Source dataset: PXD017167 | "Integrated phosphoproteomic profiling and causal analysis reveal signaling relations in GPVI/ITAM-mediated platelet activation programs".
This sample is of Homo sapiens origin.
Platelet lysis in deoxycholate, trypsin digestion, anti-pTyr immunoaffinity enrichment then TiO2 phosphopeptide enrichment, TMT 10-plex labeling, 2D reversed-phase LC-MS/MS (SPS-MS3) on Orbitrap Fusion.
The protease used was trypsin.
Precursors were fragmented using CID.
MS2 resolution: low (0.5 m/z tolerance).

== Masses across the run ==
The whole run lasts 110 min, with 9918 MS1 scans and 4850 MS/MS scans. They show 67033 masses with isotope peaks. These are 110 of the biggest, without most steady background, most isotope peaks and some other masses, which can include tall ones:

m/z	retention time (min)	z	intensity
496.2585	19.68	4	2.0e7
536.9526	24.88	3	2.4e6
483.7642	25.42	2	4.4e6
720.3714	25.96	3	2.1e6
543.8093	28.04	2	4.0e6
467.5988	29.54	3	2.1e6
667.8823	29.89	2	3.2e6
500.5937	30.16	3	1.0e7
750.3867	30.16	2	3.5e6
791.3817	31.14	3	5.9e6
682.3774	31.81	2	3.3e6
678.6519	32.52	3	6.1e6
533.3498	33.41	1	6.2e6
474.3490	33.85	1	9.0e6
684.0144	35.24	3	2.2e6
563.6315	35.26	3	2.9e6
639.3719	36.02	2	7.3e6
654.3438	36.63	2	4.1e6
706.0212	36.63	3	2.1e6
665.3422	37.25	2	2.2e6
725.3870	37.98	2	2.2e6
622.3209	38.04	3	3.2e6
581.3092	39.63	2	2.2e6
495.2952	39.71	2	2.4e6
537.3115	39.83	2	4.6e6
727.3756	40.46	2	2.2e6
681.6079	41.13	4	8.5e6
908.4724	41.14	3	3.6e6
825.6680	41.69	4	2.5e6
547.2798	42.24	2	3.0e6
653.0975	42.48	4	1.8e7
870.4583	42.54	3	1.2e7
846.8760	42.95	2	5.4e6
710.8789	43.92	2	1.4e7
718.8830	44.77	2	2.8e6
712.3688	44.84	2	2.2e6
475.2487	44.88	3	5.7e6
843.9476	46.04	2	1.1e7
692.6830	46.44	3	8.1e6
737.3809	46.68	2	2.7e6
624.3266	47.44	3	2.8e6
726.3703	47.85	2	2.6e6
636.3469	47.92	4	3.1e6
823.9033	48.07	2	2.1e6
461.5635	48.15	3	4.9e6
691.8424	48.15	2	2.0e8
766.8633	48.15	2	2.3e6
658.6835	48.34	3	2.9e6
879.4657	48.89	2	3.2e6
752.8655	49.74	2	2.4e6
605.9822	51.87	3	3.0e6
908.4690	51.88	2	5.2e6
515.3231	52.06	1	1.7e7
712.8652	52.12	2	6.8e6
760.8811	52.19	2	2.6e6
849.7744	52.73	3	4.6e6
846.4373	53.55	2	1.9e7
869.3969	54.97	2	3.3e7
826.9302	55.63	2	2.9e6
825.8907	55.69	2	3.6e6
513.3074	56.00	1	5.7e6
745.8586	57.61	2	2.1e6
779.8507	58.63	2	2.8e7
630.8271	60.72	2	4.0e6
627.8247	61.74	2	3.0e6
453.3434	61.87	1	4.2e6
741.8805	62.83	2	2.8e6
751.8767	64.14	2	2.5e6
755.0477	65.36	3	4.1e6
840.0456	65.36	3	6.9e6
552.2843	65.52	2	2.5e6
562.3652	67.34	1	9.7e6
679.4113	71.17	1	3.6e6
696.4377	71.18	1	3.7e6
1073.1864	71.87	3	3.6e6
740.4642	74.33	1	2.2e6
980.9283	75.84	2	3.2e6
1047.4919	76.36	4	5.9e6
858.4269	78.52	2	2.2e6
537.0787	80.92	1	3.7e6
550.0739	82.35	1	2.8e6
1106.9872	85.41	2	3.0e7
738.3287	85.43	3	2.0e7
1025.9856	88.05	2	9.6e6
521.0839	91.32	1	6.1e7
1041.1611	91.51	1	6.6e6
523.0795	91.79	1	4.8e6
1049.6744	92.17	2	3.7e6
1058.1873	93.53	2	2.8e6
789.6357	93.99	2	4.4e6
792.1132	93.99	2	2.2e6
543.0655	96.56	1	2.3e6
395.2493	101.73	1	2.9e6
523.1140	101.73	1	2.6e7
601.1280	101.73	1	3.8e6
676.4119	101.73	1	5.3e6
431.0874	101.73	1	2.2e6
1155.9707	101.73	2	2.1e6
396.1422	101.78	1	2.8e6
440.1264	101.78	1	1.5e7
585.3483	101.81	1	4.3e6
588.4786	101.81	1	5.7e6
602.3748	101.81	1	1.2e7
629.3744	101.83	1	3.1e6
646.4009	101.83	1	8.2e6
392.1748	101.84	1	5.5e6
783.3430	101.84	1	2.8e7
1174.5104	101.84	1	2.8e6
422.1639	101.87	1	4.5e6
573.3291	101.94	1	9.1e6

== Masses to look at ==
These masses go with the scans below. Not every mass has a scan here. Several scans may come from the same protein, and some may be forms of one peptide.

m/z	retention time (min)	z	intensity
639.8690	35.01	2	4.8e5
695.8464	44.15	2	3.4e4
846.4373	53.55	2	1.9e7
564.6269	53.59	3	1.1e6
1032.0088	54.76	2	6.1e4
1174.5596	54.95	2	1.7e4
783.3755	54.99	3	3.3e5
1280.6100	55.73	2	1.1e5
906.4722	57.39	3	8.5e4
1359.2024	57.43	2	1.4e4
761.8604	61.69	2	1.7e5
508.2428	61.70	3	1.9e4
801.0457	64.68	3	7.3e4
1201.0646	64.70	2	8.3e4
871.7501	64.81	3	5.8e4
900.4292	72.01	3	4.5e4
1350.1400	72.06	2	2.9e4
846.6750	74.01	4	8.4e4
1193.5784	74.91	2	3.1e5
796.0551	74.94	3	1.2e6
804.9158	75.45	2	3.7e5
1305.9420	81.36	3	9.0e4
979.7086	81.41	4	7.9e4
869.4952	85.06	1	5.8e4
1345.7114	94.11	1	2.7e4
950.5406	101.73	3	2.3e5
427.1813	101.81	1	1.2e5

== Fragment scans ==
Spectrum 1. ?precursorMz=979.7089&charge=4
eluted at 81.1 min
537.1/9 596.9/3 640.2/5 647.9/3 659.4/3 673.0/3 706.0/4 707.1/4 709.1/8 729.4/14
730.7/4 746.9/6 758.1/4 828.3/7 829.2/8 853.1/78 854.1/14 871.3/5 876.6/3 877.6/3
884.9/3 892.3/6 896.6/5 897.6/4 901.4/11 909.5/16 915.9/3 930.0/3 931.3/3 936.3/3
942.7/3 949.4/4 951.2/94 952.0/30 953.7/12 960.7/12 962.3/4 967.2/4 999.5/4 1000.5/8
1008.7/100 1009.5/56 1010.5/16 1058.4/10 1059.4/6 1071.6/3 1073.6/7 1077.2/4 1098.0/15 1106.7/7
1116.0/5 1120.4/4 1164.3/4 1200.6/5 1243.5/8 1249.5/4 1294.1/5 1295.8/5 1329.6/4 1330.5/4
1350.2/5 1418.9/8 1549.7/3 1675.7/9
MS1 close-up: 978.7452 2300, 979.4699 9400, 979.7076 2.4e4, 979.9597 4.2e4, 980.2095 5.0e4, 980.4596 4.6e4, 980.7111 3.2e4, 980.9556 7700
Annotated peaks:
853.1	y14(2+)
909.5	y15(2+) +L
1008.7	y17(2+) +PT
1058.4	y18(2+) +V
1243.5	y20(2+) +Y(+79.97)Q
1294.1	y21(2+) +T
729.4	b5
1071.6	b9
1200.6	b10 +E
1329.6	b11 +E
901.4	b14(2+) +TY(+79.97)Q
1106.7	b18(2+)
951.2	y16-H2O(2+) or b15(2+)
Peptide call: (+229.16)-GLEEAPASSEETY(+79.97)QVPTLPRPPTPGPVY(+79.97)EQMR, 0.80 or (+229.16)-GLEEAPASSEETY(+79.97)QVPTLPRPPT(+79.97)PGPVYEQMR, 0.05
The site of the modification is ambiguous.

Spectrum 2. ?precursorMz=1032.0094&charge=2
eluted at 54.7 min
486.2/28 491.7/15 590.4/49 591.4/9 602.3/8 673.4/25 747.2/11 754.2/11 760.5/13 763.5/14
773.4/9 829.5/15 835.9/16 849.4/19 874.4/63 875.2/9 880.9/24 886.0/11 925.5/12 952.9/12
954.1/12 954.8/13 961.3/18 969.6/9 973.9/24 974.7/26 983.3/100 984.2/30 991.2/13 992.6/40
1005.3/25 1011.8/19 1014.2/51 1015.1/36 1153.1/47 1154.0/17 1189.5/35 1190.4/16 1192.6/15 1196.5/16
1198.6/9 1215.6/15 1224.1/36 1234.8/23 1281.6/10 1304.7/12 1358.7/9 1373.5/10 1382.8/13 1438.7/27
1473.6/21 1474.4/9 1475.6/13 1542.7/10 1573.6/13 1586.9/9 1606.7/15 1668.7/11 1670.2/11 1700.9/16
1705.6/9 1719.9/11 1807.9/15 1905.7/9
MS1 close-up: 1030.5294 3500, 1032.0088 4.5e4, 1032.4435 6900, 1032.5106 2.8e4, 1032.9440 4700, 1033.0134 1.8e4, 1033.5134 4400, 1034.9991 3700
Annotated peaks:
590.4	y3 +LTK(+229.16)
849.4	y6 +SGD
1189.5	y8 +PY(+79.97)
602.3	b4
673.4	b5 +A
760.5	b6 +S
874.4	b7 +N
1473.6	b12
1373.5	y10-NH3
1196.5	b9-H2O
591.4	y3+i
875.2	b7+i
1190.4	y8+i
Peptide call: (+229.16)-DGSLASNPY(+79.97)SGDLTK(+229.16), 0.98

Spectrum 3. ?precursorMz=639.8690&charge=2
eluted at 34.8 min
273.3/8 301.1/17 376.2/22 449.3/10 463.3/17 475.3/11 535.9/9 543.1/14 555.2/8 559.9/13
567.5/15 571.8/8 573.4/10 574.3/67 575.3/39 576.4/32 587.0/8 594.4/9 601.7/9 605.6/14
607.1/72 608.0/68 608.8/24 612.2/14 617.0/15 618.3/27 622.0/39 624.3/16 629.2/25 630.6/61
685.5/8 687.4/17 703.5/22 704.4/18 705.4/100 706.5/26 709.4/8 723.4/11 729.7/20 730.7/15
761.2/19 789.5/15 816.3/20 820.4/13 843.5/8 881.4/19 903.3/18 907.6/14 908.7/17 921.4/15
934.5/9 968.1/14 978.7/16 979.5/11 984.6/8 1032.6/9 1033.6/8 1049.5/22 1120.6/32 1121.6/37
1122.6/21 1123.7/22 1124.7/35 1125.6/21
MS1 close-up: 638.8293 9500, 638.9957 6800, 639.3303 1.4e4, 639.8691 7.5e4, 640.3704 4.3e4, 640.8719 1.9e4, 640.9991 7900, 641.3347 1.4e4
Annotated peaks:
376.2	y1 +K(+229.16)
463.3	y2 +S
576.4	y3 +L
705.4	y4 +E
820.4	y5 +D
907.6	y6 +S
978.7	y7 +A
301.1	b1 +(+229.16)-A
574.3	b4 +ASD
816.3	b6 +EL
687.4	y4-H2O
273.3	a1
630.6	precursor-H2O(2+)
706.5	y4+i
979.5	y7+i
Peptide call: (+229.16)-AASDELSK(+229.16), 0.99

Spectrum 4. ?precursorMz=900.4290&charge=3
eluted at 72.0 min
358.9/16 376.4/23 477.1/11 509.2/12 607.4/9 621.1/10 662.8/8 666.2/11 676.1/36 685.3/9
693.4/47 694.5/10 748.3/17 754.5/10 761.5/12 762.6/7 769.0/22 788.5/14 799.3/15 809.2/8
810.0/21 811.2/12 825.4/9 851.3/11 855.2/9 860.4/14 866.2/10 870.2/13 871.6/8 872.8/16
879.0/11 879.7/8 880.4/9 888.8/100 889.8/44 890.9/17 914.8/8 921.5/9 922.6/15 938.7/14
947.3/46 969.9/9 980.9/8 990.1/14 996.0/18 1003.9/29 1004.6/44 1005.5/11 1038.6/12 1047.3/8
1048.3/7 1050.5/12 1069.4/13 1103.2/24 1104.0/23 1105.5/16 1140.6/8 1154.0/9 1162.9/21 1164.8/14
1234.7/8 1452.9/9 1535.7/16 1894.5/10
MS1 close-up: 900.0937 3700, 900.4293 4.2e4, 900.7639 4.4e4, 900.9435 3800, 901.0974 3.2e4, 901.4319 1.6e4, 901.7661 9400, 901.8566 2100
Annotated peaks:
376.4	y1 +K(+229.16)
477.1	y2 +T
693.4	y4 +SE
921.5	y6 +DL
1050.5	y7 +E
1164.8	y8 +N
676.1	y9(2+) +W
969.9	y14(2+)
761.5	b5
1105.5	b8 +WGT
1234.7	b9 +E
1535.7	b11 +DW
825.4	b12(2+) +N
1003.9	b15(2+) +EDL
1047.3	b16(2+) +S
1162.9	b18(2+) +ET
788.5	y5-H2O
1140.6	y17-H2O(2+)
938.7	b14-H2O(2+)
1038.6	b16-H2O(2+)
1103.2	b17-H2O(2+)
947.3	b14(2+) or b6
694.5	y4+i
762.6	b5+i
Peptide call: (+229.16)-TATEEWGTEDWNEDLSETK(+229.16), 0.99

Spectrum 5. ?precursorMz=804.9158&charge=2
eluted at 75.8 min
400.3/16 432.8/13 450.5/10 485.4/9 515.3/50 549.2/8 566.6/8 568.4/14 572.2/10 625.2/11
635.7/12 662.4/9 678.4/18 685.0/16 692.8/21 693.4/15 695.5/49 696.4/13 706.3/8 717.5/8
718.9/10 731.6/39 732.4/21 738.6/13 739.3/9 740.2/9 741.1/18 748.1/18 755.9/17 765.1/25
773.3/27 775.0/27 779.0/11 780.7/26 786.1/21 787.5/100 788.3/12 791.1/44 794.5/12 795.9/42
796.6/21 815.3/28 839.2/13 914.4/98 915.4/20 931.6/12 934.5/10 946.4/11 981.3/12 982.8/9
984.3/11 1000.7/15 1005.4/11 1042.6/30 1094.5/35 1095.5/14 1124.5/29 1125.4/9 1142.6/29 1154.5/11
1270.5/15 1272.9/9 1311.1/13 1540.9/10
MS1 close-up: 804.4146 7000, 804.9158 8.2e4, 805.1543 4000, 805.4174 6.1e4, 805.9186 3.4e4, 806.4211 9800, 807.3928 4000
Annotated peaks: nothing assigned
Peptide call: no confident match

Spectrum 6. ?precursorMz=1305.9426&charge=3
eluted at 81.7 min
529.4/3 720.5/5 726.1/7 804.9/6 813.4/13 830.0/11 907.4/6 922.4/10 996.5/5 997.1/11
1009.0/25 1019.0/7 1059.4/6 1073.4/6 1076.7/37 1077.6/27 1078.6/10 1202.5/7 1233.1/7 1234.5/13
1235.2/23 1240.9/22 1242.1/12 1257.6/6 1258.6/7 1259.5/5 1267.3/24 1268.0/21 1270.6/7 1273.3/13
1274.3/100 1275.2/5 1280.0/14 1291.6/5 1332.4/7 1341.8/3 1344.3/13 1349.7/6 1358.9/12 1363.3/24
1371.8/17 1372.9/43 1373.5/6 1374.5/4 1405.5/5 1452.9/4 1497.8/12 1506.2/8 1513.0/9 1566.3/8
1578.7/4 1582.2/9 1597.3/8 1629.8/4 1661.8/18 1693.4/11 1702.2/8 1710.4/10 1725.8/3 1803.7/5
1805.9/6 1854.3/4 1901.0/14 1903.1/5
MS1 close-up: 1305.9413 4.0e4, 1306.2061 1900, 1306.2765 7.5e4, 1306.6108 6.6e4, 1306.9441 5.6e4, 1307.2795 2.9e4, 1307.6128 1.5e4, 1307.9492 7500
Annotated peaks:
922.4	y7
1076.7	y9 +PG
1257.6	y10 +T(+79.97)
1358.9	y22(2+)
1629.8	y28(2+)
529.4	b3 +(+229.16)-GLE
1901.0	b15
1233.1	b20(2+)
1805.9	b30(2+)
1073.4	y19-H3PO4(2+)
1349.7	y22-H2O(2+)
1371.8	b23-H3PO4(2+)
1077.6	y9+i
Peptide call: (+229.16)-GLEEAPASSEETY(+79.97)QVPTLPRPPT(+79.97)PGPVYEQMR, 0.35 or (+229.16)-GLEEAPASSEETY(+79.97)QVPT(+79.97)LPRPPTPGPVYEQMR, 0.30
The site of the modification is ambiguous.

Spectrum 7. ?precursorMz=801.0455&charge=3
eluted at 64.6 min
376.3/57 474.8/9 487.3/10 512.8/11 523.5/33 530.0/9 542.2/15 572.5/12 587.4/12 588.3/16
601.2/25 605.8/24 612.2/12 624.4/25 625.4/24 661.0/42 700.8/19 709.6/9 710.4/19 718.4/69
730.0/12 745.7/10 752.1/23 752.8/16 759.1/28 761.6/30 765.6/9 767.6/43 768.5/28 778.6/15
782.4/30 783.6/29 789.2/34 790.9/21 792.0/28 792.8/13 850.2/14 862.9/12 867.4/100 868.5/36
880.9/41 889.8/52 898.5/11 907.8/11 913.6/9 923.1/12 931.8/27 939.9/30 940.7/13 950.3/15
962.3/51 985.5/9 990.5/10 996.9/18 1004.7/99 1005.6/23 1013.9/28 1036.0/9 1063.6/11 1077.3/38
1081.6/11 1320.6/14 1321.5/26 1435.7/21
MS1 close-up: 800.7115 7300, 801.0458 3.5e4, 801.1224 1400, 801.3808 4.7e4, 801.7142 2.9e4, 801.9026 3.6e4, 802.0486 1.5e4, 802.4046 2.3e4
Annotated peaks:
376.3	y1 +K(+229.16)
523.5	y2 +F
624.4	y3 +T
867.4	y4 +Y(+79.97)
1081.6	y6 +DV
605.8	y7(2+) +E
907.8	y13(2+)
487.3	b3 +(+229.16)-GSL
588.3	b4 +T
962.3	b8
1077.3	b9 +D
1320.6	b11 +NE
661.0	b11(2+)
1435.7	b12 +D
718.4	b12(2+)
767.6	b13(2+) +V
889.8	b14(2+) +Y(+79.97)
939.9	b15(2+) +T
1063.6	y6-H2O
587.4	b10-H2O(2+)
709.6	b12-H2O(2+)
759.1	b13-H2O(2+)
1004.7	b16-H2O(2+)
868.5	y4+i
Peptide call: (+229.16)-GSLTGSETDNEDVY(+79.97)TFK(+229.16), 0.98

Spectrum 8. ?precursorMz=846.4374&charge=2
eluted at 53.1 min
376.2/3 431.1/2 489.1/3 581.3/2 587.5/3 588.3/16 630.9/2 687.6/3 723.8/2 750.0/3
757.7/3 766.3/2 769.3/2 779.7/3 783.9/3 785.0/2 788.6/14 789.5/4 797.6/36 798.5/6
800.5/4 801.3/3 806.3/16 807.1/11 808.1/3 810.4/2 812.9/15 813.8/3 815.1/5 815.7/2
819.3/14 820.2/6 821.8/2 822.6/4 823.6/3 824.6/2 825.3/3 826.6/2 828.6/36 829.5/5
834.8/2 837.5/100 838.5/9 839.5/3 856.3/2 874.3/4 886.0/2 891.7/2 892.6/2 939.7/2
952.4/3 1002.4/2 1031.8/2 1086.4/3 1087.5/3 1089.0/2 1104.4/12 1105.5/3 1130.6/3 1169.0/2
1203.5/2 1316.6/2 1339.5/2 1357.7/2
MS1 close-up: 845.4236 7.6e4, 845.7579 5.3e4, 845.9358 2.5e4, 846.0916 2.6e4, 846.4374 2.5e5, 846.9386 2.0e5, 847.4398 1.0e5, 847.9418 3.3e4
Annotated peaks:
489.1	y2 +LK(+229.16)
588.3	y3 +V
800.5	y5 +PD
1130.6	y7 +SY(+79.97)
1104.4	b8
1203.5	b9 +V
1316.6	b10 +L
1357.7	y10-H2O
874.3	b6-H2O
1086.4	b8-H2O
837.5	precursor-H2O(2+)
1105.5	b8+i
Peptide call: (+229.16)-SSGTSY(+79.97)PDVLK(+229.16), 0.90

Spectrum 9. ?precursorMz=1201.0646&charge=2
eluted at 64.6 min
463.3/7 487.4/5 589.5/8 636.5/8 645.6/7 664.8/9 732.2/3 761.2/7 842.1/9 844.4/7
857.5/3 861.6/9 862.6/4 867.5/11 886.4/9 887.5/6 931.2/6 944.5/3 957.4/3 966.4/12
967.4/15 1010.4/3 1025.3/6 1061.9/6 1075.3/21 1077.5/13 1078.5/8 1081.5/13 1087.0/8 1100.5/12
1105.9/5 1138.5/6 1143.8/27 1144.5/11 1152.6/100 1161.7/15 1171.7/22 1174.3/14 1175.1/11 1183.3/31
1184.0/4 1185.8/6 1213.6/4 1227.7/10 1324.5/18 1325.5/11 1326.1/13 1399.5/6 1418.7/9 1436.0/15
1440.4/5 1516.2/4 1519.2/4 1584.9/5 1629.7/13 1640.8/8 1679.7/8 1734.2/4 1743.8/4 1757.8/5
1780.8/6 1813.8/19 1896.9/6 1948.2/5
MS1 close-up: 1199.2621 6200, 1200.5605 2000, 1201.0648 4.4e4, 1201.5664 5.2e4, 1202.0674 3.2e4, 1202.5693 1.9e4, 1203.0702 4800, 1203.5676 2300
Same neutral mass as scan 7, in a different charge state and at about the same time. The peaks in common include scan 7's b3, b9, y4 and y6.
Annotated peaks:
867.5	y4
966.4	y5 +V
1081.5	y6 +D
1324.5	y8 +NE
1813.8	y13
487.4	b3 +(+229.16)-GSL
645.6	b5 +TG
861.6	b7 +SE
1077.5	b9 +TD
1896.9	y14-H2O
844.4	b7-NH3
944.5	b8-H2O
1418.7	b12-NH3
862.6	b7+i
1078.5	b9+i
1325.5	y8+i
Peptide call: (+229.16)-GSLTGSETDNEDVY(+79.97)TFK(+229.16), 0.95 or (+229.16)-GSLTGSETDNEDVYT(+79.97)FK(+229.16), 0.05
The site of the modification is ambiguous.

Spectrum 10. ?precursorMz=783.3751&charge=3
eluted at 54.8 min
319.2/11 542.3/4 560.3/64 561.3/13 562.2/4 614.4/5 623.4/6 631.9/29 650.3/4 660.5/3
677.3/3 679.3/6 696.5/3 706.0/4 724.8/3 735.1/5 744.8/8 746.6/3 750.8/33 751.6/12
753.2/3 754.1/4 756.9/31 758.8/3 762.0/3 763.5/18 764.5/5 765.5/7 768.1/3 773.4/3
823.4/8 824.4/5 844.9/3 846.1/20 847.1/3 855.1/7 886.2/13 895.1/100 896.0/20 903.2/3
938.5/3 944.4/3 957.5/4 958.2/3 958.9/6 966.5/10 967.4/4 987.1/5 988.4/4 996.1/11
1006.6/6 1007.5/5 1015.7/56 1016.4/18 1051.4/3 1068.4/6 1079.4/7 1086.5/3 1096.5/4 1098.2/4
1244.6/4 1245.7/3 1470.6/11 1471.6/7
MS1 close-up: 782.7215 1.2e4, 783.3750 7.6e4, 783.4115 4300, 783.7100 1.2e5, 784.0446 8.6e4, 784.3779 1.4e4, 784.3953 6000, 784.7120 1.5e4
Annotated peaks:
319.2	y3 +GSR
660.5	y6 +LID
823.4	y7 +Y
938.5	y8 +D
631.9	y11(2+) +PAR
846.1	y14(2+) +Y(+79.97)SV
895.1	y15(2+) +P
996.1	y17(2+) +SD
560.3	b3 +(+229.16)-QSD
1086.5	b7
706.0	b10(2+) +PAR
763.5	b11(2+) +D
844.9	b12(2+) +Y
1015.7	b15(2+) +LID
1244.6	y11-H2O
886.2	y15-H2O(2+)
542.3	b3-H2O
1068.4	b7-H2O
561.3	b3+i
824.4	y7+i
1245.7	y11-H2O+i
Peptide call: (+229.16)-QSDPY(+79.97)SVPARDYLIDGSR, 0.95

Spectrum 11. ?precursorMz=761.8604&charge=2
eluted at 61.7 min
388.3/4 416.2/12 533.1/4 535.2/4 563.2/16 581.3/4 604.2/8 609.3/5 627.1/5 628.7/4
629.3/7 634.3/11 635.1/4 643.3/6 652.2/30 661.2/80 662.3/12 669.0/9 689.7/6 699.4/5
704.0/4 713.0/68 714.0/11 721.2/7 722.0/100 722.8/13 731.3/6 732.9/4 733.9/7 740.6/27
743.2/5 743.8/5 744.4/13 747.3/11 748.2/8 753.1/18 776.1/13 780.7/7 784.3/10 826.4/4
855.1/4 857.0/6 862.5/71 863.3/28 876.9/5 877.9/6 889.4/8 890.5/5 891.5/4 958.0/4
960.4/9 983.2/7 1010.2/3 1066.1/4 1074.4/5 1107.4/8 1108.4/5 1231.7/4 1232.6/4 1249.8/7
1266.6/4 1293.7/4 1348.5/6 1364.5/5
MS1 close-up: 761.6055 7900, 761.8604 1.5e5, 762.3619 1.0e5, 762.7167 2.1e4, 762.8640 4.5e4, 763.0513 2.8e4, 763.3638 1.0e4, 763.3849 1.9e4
Annotated peaks:
604.2	y4
661.2	y5 +G
776.1	y6 +D
889.4	y7 +I
960.4	y8 +A
1107.4	y9 +F
416.2	b2 +(+229.16)-GE
563.2	b3 +F
634.3	b4 +A
747.3	b5 +I
862.5	b6 +D
1348.5	b10
643.3	y5-H2O
388.3	a2
535.2	a3
753.1	precursor-H2O(2+)
635.1	b4+i
662.3	y5+i
863.3	b6+i
890.5	y7+i
1108.4	y9+i
Peptide call: (+229.16)-GEFAIDGY(+79.97)SVR, 0.99

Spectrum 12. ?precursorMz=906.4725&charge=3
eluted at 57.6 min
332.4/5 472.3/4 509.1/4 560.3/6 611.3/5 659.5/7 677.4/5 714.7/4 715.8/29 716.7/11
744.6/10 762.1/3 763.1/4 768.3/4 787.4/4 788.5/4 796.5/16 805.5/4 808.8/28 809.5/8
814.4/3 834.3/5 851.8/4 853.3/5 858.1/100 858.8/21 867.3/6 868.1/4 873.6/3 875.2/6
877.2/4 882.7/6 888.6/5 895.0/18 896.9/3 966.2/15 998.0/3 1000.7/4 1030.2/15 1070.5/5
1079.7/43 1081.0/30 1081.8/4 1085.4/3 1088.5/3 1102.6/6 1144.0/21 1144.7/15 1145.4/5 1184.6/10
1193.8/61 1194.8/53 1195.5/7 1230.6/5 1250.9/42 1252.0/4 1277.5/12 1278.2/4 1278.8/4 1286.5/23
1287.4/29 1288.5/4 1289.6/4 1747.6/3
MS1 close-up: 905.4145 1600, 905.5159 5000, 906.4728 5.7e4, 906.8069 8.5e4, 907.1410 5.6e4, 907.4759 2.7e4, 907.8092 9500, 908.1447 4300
Annotated peaks:
332.4	y3 +NAQ
560.3	y5 +EV
659.5	y6 +V
787.4	y7 +Q
1102.6	y10 +VTD
744.6	b9(2+)
808.8	b10(2+) +Q
858.1	b11(2+) +V
966.2	b13(2+) +TD
1030.2	b14(2+) +Q
1079.7	b15(2+) +V
1144.0	b16(2+) +E
1193.8	b17(2+) +V
1250.9	b18(2+) +N
1286.5	b19(2+) +A
1184.6	b17-H2O(2+)
1277.5	b19-H2O(2+)
715.8	b2 or b8(2+)
Peptide call: (+229.16)-QK(+229.16)QEEESLGQVTDQVEVNAQ, 0.99

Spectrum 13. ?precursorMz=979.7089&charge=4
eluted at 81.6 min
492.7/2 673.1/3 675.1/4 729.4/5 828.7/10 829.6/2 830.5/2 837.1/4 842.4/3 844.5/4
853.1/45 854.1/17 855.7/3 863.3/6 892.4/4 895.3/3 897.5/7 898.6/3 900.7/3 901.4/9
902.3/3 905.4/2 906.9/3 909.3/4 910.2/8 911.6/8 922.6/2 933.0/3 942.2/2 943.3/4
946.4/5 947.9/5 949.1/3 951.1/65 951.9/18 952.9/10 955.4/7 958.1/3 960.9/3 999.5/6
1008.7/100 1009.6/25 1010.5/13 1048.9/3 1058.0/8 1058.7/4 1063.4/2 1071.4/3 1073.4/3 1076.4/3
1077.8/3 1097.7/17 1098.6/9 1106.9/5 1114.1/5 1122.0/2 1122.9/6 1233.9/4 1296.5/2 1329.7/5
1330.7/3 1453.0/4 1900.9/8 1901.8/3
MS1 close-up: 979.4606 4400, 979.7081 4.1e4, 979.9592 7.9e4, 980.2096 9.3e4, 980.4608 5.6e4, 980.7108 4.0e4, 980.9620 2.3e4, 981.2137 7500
Annotated peaks:
922.6	y7
1076.4	y9 +PG
853.1	y14(2+)
1008.7	y17(2+) +PTL
1058.0	y18(2+) +V
1122.0	y19(2+) +Q
729.4	b5
897.5	b7 +PA
1071.4	b9 +SS
1329.7	b11 +EE
901.4	b14(2+) +TY(+79.97)Q
1900.9	b15 +V
905.4	y7-NH3
1073.4	y19-H3PO4(2+)
1097.7	b18-H2O(2+)
951.1	b15(2+) or y16-H2O(2+)
898.6	b7+i
1330.7	b11+i
1901.8	b15+i
Peptide call: (+229.16)-GLEEAPASSEETY(+79.97)QVPTLPRPPT(+79.97)PGPVYEQMR, 0.65 or (+229.16)-GLEEAPASSEETY(+79.97)QVPTLPRPPTPGPVY(+79.97)EQMR, 0.10 or (+229.16)-GLEEAPASSEET(+79.97)YQVPTLPRPPT(+79.97)PGPVYEQMR, 0.05
The site of the modification is ambiguous.

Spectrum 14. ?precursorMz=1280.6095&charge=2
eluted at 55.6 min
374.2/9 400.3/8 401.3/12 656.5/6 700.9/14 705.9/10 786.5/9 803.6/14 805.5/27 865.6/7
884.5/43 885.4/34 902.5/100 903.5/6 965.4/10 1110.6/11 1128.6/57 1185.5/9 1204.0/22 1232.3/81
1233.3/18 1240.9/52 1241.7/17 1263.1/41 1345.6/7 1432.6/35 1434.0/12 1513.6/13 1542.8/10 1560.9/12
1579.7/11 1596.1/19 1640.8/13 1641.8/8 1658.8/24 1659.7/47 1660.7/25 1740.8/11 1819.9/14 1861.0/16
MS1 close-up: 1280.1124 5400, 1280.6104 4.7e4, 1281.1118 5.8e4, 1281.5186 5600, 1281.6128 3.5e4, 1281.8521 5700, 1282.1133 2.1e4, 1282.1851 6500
Annotated peaks:
400.3	y3 +PQR
1345.6	y11
1432.6	y12 +S
1658.8	y14 +PE
374.2	b2 +(+229.16)-SG
803.6	b6
902.5	b7 +V
1128.6	b9 +PE
1861.0	b15
1740.8	y15-NH3
786.5	b6-NH3
884.5	b7-H2O
1110.6	b9-H2O
1542.8	b12-NH3
903.5	b7+i
Peptide call: (+229.16)-SGQSLTVPESTY(+79.97)TSIQGDPQR, 0.70 or (+229.16)-SGQSLTVPEST(+79.97)YTSIQGDPQR, 0.15 or (+229.16)-SGQSLTVPESTYT(+79.97)SIQGDPQR, 0.05
The site of the modification is ambiguous.

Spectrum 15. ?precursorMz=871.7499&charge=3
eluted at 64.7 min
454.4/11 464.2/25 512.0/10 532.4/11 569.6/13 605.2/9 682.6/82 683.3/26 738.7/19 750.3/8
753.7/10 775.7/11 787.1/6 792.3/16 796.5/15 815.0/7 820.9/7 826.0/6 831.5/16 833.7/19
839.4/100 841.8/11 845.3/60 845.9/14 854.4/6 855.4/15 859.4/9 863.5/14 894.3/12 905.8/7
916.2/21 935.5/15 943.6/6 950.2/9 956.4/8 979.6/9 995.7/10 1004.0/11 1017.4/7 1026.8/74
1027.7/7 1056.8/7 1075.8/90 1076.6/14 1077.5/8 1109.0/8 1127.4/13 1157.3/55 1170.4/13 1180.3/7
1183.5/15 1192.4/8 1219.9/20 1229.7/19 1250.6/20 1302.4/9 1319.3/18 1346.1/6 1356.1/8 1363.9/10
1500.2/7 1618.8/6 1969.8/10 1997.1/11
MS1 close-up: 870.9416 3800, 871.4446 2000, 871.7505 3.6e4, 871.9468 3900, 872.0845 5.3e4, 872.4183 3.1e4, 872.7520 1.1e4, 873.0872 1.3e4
Annotated peaks:
532.4	y2 +K(+229.16)R
454.4	y5(2+) +VYL
569.6	y7(2+) +DD
1363.9	y9 +PE
682.6	y9(2+)
775.7	y11(2+) +GE
905.8	y13(2+) +ME
1026.8	y14(2+) +Y(+79.97)
1075.8	y15(2+) +P
1157.3	y16(2+) +Y
464.2	b2 +(+229.16)-AY
935.5	b5 +PY(+79.97)M
1250.6	b8 +EGE
796.5	b11(2+) +PED
845.3	b12-H2O(2+)
Peptide call: (+229.16)-AYPY(+79.97)MEGEPEDDVYLK(+229.16)R, 0.95

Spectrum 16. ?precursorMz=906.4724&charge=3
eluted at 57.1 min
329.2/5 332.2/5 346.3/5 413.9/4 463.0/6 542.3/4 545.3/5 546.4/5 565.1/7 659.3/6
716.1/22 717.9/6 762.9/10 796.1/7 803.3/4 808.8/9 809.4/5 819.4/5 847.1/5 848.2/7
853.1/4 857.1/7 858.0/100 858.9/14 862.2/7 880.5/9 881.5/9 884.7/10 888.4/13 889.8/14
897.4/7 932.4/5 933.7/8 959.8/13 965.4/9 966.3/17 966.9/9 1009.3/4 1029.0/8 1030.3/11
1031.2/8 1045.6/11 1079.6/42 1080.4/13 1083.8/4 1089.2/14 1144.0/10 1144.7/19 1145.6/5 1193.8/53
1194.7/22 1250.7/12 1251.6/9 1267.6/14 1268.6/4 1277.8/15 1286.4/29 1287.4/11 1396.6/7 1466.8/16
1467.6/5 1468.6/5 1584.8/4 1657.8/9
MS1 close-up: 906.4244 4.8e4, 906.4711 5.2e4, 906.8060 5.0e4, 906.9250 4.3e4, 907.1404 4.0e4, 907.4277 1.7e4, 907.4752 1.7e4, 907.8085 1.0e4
Same precursor as scan 12. The peaks in common include that scan's b13(2+), b14(2+), b15(2+), b16(2+), b17(2+), b18(2+), b19(2+) and y3.
Annotated peaks:
332.2	y3 +NAQ
716.1	b8(2+)
808.8	b10(2+) +GQ
858.0	b11(2+) +V
966.3	b13(2+) +TD
1030.3	b14(2+) +Q
1079.6	b15(2+) +V
1144.0	b16(2+) +E
1193.8	b17(2+) +V
1250.7	b18(2+) +N
1286.4	b19(2+) +A
Peptide call: (+229.16)-QK(+229.16)QEEESLGQVTDQVEVNAQ, 0.99

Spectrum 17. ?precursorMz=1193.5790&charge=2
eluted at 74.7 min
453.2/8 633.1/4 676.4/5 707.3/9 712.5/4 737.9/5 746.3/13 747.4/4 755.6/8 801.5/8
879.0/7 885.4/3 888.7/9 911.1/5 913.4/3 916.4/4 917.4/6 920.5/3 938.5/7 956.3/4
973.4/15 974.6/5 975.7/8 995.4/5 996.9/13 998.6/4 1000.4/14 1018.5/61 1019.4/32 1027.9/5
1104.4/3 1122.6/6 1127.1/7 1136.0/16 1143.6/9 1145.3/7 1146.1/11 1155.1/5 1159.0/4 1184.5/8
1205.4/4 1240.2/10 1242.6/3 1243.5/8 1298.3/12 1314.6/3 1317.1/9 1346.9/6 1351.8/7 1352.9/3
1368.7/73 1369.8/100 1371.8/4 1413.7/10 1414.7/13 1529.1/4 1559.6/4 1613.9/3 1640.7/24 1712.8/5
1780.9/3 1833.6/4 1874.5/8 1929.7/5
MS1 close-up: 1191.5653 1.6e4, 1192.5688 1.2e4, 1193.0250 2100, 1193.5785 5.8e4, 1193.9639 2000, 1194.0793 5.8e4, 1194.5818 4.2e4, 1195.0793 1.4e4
Annotated peaks:
746.3	y7
916.4	y9 +GL
973.4	y10 +G
1143.6	y12 +AV
1368.7	y14 +PQ
888.7	y17(2+) +YED
1018.5	b6
1243.5	b8 +PQ
1314.6	b9 +A
1413.7	b10 +V
1640.7	b13 +GGL
956.3	y10-NH3
676.4	b4-H3PO4
885.4	b5-H2O
920.5	b6-H3PO4
1000.4	b6-H2O
1613.9	b14-H3PO4
1780.9	b15-H2O
1184.5	precursor-H2O(2+)
747.4	y7+i
1019.4	b6+i
Peptide call: (+229.16)-TVT(+79.97)YEDPQAVGGLASALDNR, 0.50 or (+229.16)-T(+79.97)VTYEDPQAVGGLASALDNR, 0.20 or (+229.16)-TVTY(+79.97)EDPQAVGGLASALDNR, 0.15
The site of the modification is ambiguous.

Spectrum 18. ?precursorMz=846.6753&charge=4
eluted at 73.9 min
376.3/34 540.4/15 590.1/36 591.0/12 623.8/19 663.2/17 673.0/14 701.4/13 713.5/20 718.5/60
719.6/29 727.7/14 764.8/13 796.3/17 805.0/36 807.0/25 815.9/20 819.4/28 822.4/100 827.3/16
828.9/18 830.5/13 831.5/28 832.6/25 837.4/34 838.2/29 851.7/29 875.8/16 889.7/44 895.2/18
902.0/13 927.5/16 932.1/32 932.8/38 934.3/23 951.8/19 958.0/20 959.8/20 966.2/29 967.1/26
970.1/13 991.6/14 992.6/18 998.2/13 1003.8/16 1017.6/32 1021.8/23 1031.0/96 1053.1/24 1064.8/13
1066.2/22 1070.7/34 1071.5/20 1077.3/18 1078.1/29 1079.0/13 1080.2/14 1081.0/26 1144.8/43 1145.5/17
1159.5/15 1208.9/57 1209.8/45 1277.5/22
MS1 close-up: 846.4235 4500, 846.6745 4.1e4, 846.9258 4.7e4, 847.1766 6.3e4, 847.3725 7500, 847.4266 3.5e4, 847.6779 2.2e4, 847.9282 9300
Annotated peaks:
376.3	y1 +K(+229.16)
590.1	y3 +TI
718.5	y4 +Q
831.5	y5 +I
1078.1	y16(2+)
1080.2	b16(2+)
1144.8	b17(2+) +E
1208.9	b18(2+) +Q
889.7	b20(3+) +HI
932.1	b21(3+) +Q
1277.5	y19(2+) or b19(2+)
591.0	y3+i
719.6	y4+i
Peptide call: (+229.16)-SAAY(+79.97)ERLENTEDIEEVEQHIQTIK(+229.16), 0.60 or (+229.16)-SAAYERLENT(+79.97)EDIEEVEQHIQTIK(+229.16), 0.30 or (+229.16)-S(+79.97)AAYERLENTEDIEEVEQHIQTIK(+229.16), 0.05
The site of the modification is ambiguous.

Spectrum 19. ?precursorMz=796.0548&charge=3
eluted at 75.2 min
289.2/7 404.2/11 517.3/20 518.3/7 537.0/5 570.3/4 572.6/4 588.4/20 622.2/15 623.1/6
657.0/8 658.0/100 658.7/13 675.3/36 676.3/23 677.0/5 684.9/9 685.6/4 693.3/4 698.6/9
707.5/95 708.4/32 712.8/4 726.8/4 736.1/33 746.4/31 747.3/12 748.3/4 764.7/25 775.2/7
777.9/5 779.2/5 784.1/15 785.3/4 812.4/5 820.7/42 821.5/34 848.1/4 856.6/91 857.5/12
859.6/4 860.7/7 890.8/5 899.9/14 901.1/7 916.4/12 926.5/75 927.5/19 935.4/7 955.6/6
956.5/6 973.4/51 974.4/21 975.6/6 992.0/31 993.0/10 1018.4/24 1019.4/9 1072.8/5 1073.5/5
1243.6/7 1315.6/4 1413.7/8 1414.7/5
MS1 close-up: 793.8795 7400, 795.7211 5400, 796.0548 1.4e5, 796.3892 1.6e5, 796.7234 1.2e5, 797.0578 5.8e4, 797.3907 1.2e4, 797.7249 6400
Annotated peaks:
289.2	y2 +NR
404.2	y3 +D
517.3	y4 +L
588.4	y5 +A
675.3	y6 +S
746.4	y7 +A
916.4	y9 +GL
973.4	y10 +G
537.0	y11(2+) +V
684.9	y14(2+) +PQA
1018.4	b6
1243.6	b8 +PQ
622.2	b8(2+)
1413.7	b10 +AV
707.5	b10(2+)
736.1	b11(2+) +G
764.7	b12(2+) +G
820.7	b13(2+) +L
856.6	b14(2+) +A
899.9	b15(2+) +S
935.4	b16(2+) +A
992.0	b17(2+) +L
570.3	y5-H2O
956.5	y10-NH3
698.6	b10-H2O(2+)
726.8	b11-H2O(2+)
890.8	b15-H2O(2+)
926.5	b16-H2O(2+)
518.3	y4+i
747.3	y7+i
974.4	y10+i
1019.4	b6+i
1414.7	b10+i
Peptide call: (+229.16)-TVTY(+79.97)EDPQAVGGLASALDNR, 0.98

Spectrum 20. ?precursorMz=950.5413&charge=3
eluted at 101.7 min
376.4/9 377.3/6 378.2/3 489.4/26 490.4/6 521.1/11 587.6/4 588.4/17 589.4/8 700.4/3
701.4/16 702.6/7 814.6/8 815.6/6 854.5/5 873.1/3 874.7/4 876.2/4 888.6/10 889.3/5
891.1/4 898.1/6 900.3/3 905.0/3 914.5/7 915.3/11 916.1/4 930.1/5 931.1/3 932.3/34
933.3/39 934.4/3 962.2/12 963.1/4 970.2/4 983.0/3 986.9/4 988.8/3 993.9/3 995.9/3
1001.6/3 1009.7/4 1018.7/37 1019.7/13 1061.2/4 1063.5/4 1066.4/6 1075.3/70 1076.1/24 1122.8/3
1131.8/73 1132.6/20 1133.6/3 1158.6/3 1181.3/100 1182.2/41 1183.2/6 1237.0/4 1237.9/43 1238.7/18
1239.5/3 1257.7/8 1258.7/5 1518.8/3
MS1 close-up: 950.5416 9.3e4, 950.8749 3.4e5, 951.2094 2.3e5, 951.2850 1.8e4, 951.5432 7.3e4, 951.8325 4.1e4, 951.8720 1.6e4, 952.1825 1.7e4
Annotated peaks:
376.4	y1 +K(+229.16)
489.4	y2 +I
588.4	y3 +V
701.4	y4 +L
700.4	b4
915.3	b6 +NT
1158.6	b9 +DGA
1257.7	b10 +V
1518.8	b12 +NF
888.6	b14(2+) +QE
962.2	b15(2+) +F
1075.3	b17(2+) +LI
1131.8	b18(2+) +L
1181.3	b19(2+) +V
1237.9	b20(2+) +I
1018.7	y16(2+) or b16(2+)
490.4	y2+i
589.4	y3+i
702.6	y4+i
1258.7	b10+i
Peptide call: (+229.16)-ELDINTDGAVNFQEFLILVIK(+229.16), 0.99

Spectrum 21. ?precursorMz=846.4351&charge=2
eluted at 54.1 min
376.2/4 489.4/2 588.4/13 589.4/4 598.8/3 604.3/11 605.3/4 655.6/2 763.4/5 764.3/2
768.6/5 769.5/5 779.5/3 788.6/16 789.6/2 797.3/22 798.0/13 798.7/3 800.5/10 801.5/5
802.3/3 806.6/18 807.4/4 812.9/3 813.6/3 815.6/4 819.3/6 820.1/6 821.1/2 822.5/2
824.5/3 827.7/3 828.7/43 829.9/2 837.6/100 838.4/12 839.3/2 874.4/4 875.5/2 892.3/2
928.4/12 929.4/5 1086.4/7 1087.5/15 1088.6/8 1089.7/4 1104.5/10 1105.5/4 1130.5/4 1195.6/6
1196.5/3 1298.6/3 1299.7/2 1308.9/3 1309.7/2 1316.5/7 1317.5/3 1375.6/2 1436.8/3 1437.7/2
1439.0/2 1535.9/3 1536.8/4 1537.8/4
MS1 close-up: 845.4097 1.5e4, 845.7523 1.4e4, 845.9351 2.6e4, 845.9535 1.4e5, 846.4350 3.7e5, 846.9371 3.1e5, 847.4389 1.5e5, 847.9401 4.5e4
The same precursor as scan 8. Recurring here: scan 8's b8, b10, y2, y3, y5 and y7.
Annotated peaks:
489.4	y2 +LK(+229.16)
588.4	y3 +V
800.5	y5 +PD
1130.5	y7 +SY(+79.97)
1375.6	y10 +SGT
892.3	b6
1104.5	b8 +PD
1316.5	b10 +VL
874.4	b6-H2O
1086.4	b8-H2O
1298.6	b10-H2O
837.6	precursor-H2O(2+)
589.4	y3+i
801.5	y5+i
875.5	b6-H2O+i
1105.5	b8+i
1299.7	b10-H2O+i
1317.5	b10+i
Peptide call: (+229.16)-SSGTSY(+79.97)PDVLK(+229.16), 0.95

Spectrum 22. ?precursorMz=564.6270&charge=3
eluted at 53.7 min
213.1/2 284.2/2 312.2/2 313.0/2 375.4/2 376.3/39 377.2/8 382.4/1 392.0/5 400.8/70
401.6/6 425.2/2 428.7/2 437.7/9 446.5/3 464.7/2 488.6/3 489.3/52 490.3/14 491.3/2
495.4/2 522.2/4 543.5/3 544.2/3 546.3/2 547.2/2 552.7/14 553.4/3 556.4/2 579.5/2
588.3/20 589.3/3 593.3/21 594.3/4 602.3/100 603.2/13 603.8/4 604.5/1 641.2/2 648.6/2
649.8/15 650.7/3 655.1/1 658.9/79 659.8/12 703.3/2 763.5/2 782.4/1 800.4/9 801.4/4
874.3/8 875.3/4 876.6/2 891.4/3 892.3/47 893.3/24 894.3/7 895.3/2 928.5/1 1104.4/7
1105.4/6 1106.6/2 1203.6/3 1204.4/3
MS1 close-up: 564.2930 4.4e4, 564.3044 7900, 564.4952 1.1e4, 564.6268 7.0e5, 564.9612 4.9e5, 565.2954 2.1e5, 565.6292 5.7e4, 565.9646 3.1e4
Same neutral mass as scan 8, in a different charge state. The peaks in common include that scan's b8, b9, y2, y3 and y5.
Annotated peaks:
376.3	y1 +K(+229.16)
489.3	y2 +L
588.3	y3 +V
703.3	y4 +D
800.4	y5 +P
400.8	y5(2+)
522.2	y6(2+) +Y(+79.97)
892.3	b6
1104.4	b8 +PD
552.7	b8(2+)
1203.6	b9 +V
602.3	b9(2+)
658.9	b10(2+) +L
874.3	b6-H2O
437.7	b6-H2O(2+)
593.3	b9-H2O(2+)
649.8	b10-H2O(2+)
377.2	y1+i
490.3	y2+i
589.3	y3+i
801.4	y5+i
875.3	b6-H2O+i
893.3	b6+i
1105.4	b8+i
Peptide call: (+229.16)-SSGTSY(+79.97)PDVLK(+229.16), 0.95

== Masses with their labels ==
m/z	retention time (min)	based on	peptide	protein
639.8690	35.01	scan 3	(+229.16)-AASDELSK(+229.16)	VCL
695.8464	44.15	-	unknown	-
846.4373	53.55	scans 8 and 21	(+229.16)-SSGTSY(+79.97)PDVLK(+229.16)	PRSS1 of Bos taurus, a contaminant
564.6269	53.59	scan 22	(+229.16)-SSGTSY(+79.97)PDVLK(+229.16)	PRSS1 of Bos taurus, a contaminant
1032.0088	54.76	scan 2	(+229.16)-DGSLASNPY(+79.97)SGDLTK(+229.16)	UBAP2L
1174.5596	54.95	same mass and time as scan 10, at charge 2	(+229.16)-QSDPY(+79.97)SVPARDYLIDGSR	VCL
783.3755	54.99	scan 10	(+229.16)-QSDPY(+79.97)SVPARDYLIDGSR	VCL
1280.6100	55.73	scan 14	(+229.16)-SGQSLTVPESTY(+79.97)TSIQGDPQR (site uncertain)	PAG1
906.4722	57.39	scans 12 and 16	(+229.16)-QK(+229.16)QEEESLGQVTDQVEVNAQ	CALD1
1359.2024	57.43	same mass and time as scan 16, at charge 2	(+229.16)-QK(+229.16)QEEESLGQVTDQVEVNAQ	CALD1
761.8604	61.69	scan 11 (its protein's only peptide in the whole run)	(+229.16)-GEFAIDGY(+79.97)SVR	SKAP2 (rests on one peptide)
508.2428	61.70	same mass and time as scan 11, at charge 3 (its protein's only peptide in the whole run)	(+229.16)-GEFAIDGY(+79.97)SVR	SKAP2 (rests on one peptide)
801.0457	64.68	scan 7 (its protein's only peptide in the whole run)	(+229.16)-GSLTGSETDNEDVY(+79.97)TFK(+229.16)	GAB2 (rests on one peptide)
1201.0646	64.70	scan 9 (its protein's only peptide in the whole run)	(+229.16)-GSLTGSETDNEDVY(+79.97)TFK(+229.16) (site uncertain)	GAB2 (rests on one peptide)
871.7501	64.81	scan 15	(+229.16)-AYPY(+79.97)MEGEPEDDVYLK(+229.16)R	MRPL1
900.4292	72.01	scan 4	(+229.16)-TATEEWGTEDWNEDLSETK(+229.16)	UBAP2L
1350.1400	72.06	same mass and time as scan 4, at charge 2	(+229.16)-TATEEWGTEDWNEDLSETK(+229.16)	UBAP2L
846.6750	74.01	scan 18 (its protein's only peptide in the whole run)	(+229.16)-SAAY(+79.97)ERLENTEDIEEVEQHIQTIK(+229.16) (site uncertain)	LMBRD1 (rests on one peptide)
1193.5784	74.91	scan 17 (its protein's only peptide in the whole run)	(+229.16)-TVT(+79.97)YEDPQAVGGLASALDNR (site uncertain)	TOM1L2 (rests on one peptide)
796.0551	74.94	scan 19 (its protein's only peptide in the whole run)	(+229.16)-TVTY(+79.97)EDPQAVGGLASALDNR	TOM1L2 (rests on one peptide)
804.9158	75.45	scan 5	unknown	-
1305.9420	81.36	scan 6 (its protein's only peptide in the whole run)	(+229.16)-GLEEAPASSEETY(+79.97)QVPTLPRPPT(+79.97)PGPVYEQMR (only a guess)	CASS4, if the peptide is right (rests on one peptide)
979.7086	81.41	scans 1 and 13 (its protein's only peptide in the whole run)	(+229.16)-GLEEAPASSEETY(+79.97)QVPTLPRPPTPGPVY(+79.97)EQMR (site uncertain)	CASS4 (rests on one peptide)
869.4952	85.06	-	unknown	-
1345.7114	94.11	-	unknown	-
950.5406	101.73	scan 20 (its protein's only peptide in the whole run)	(+229.16)-ELDINTDGAVNFQEFLILVIK(+229.16)	S100A8 (rests on one peptide)
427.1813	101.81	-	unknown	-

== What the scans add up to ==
- Scans 2 and 4: 2 peptides of Ubiquitin-associated protein 2-like (UBAP2L, Q14157). These scans cover residues 239-257 and 850-864 of its 1087 residues.
- Scans 3 and 10: 2 peptides of Vinculin (VCL, P18206). These scans cover residues 96-113 and 785-792 of its 1134 residues.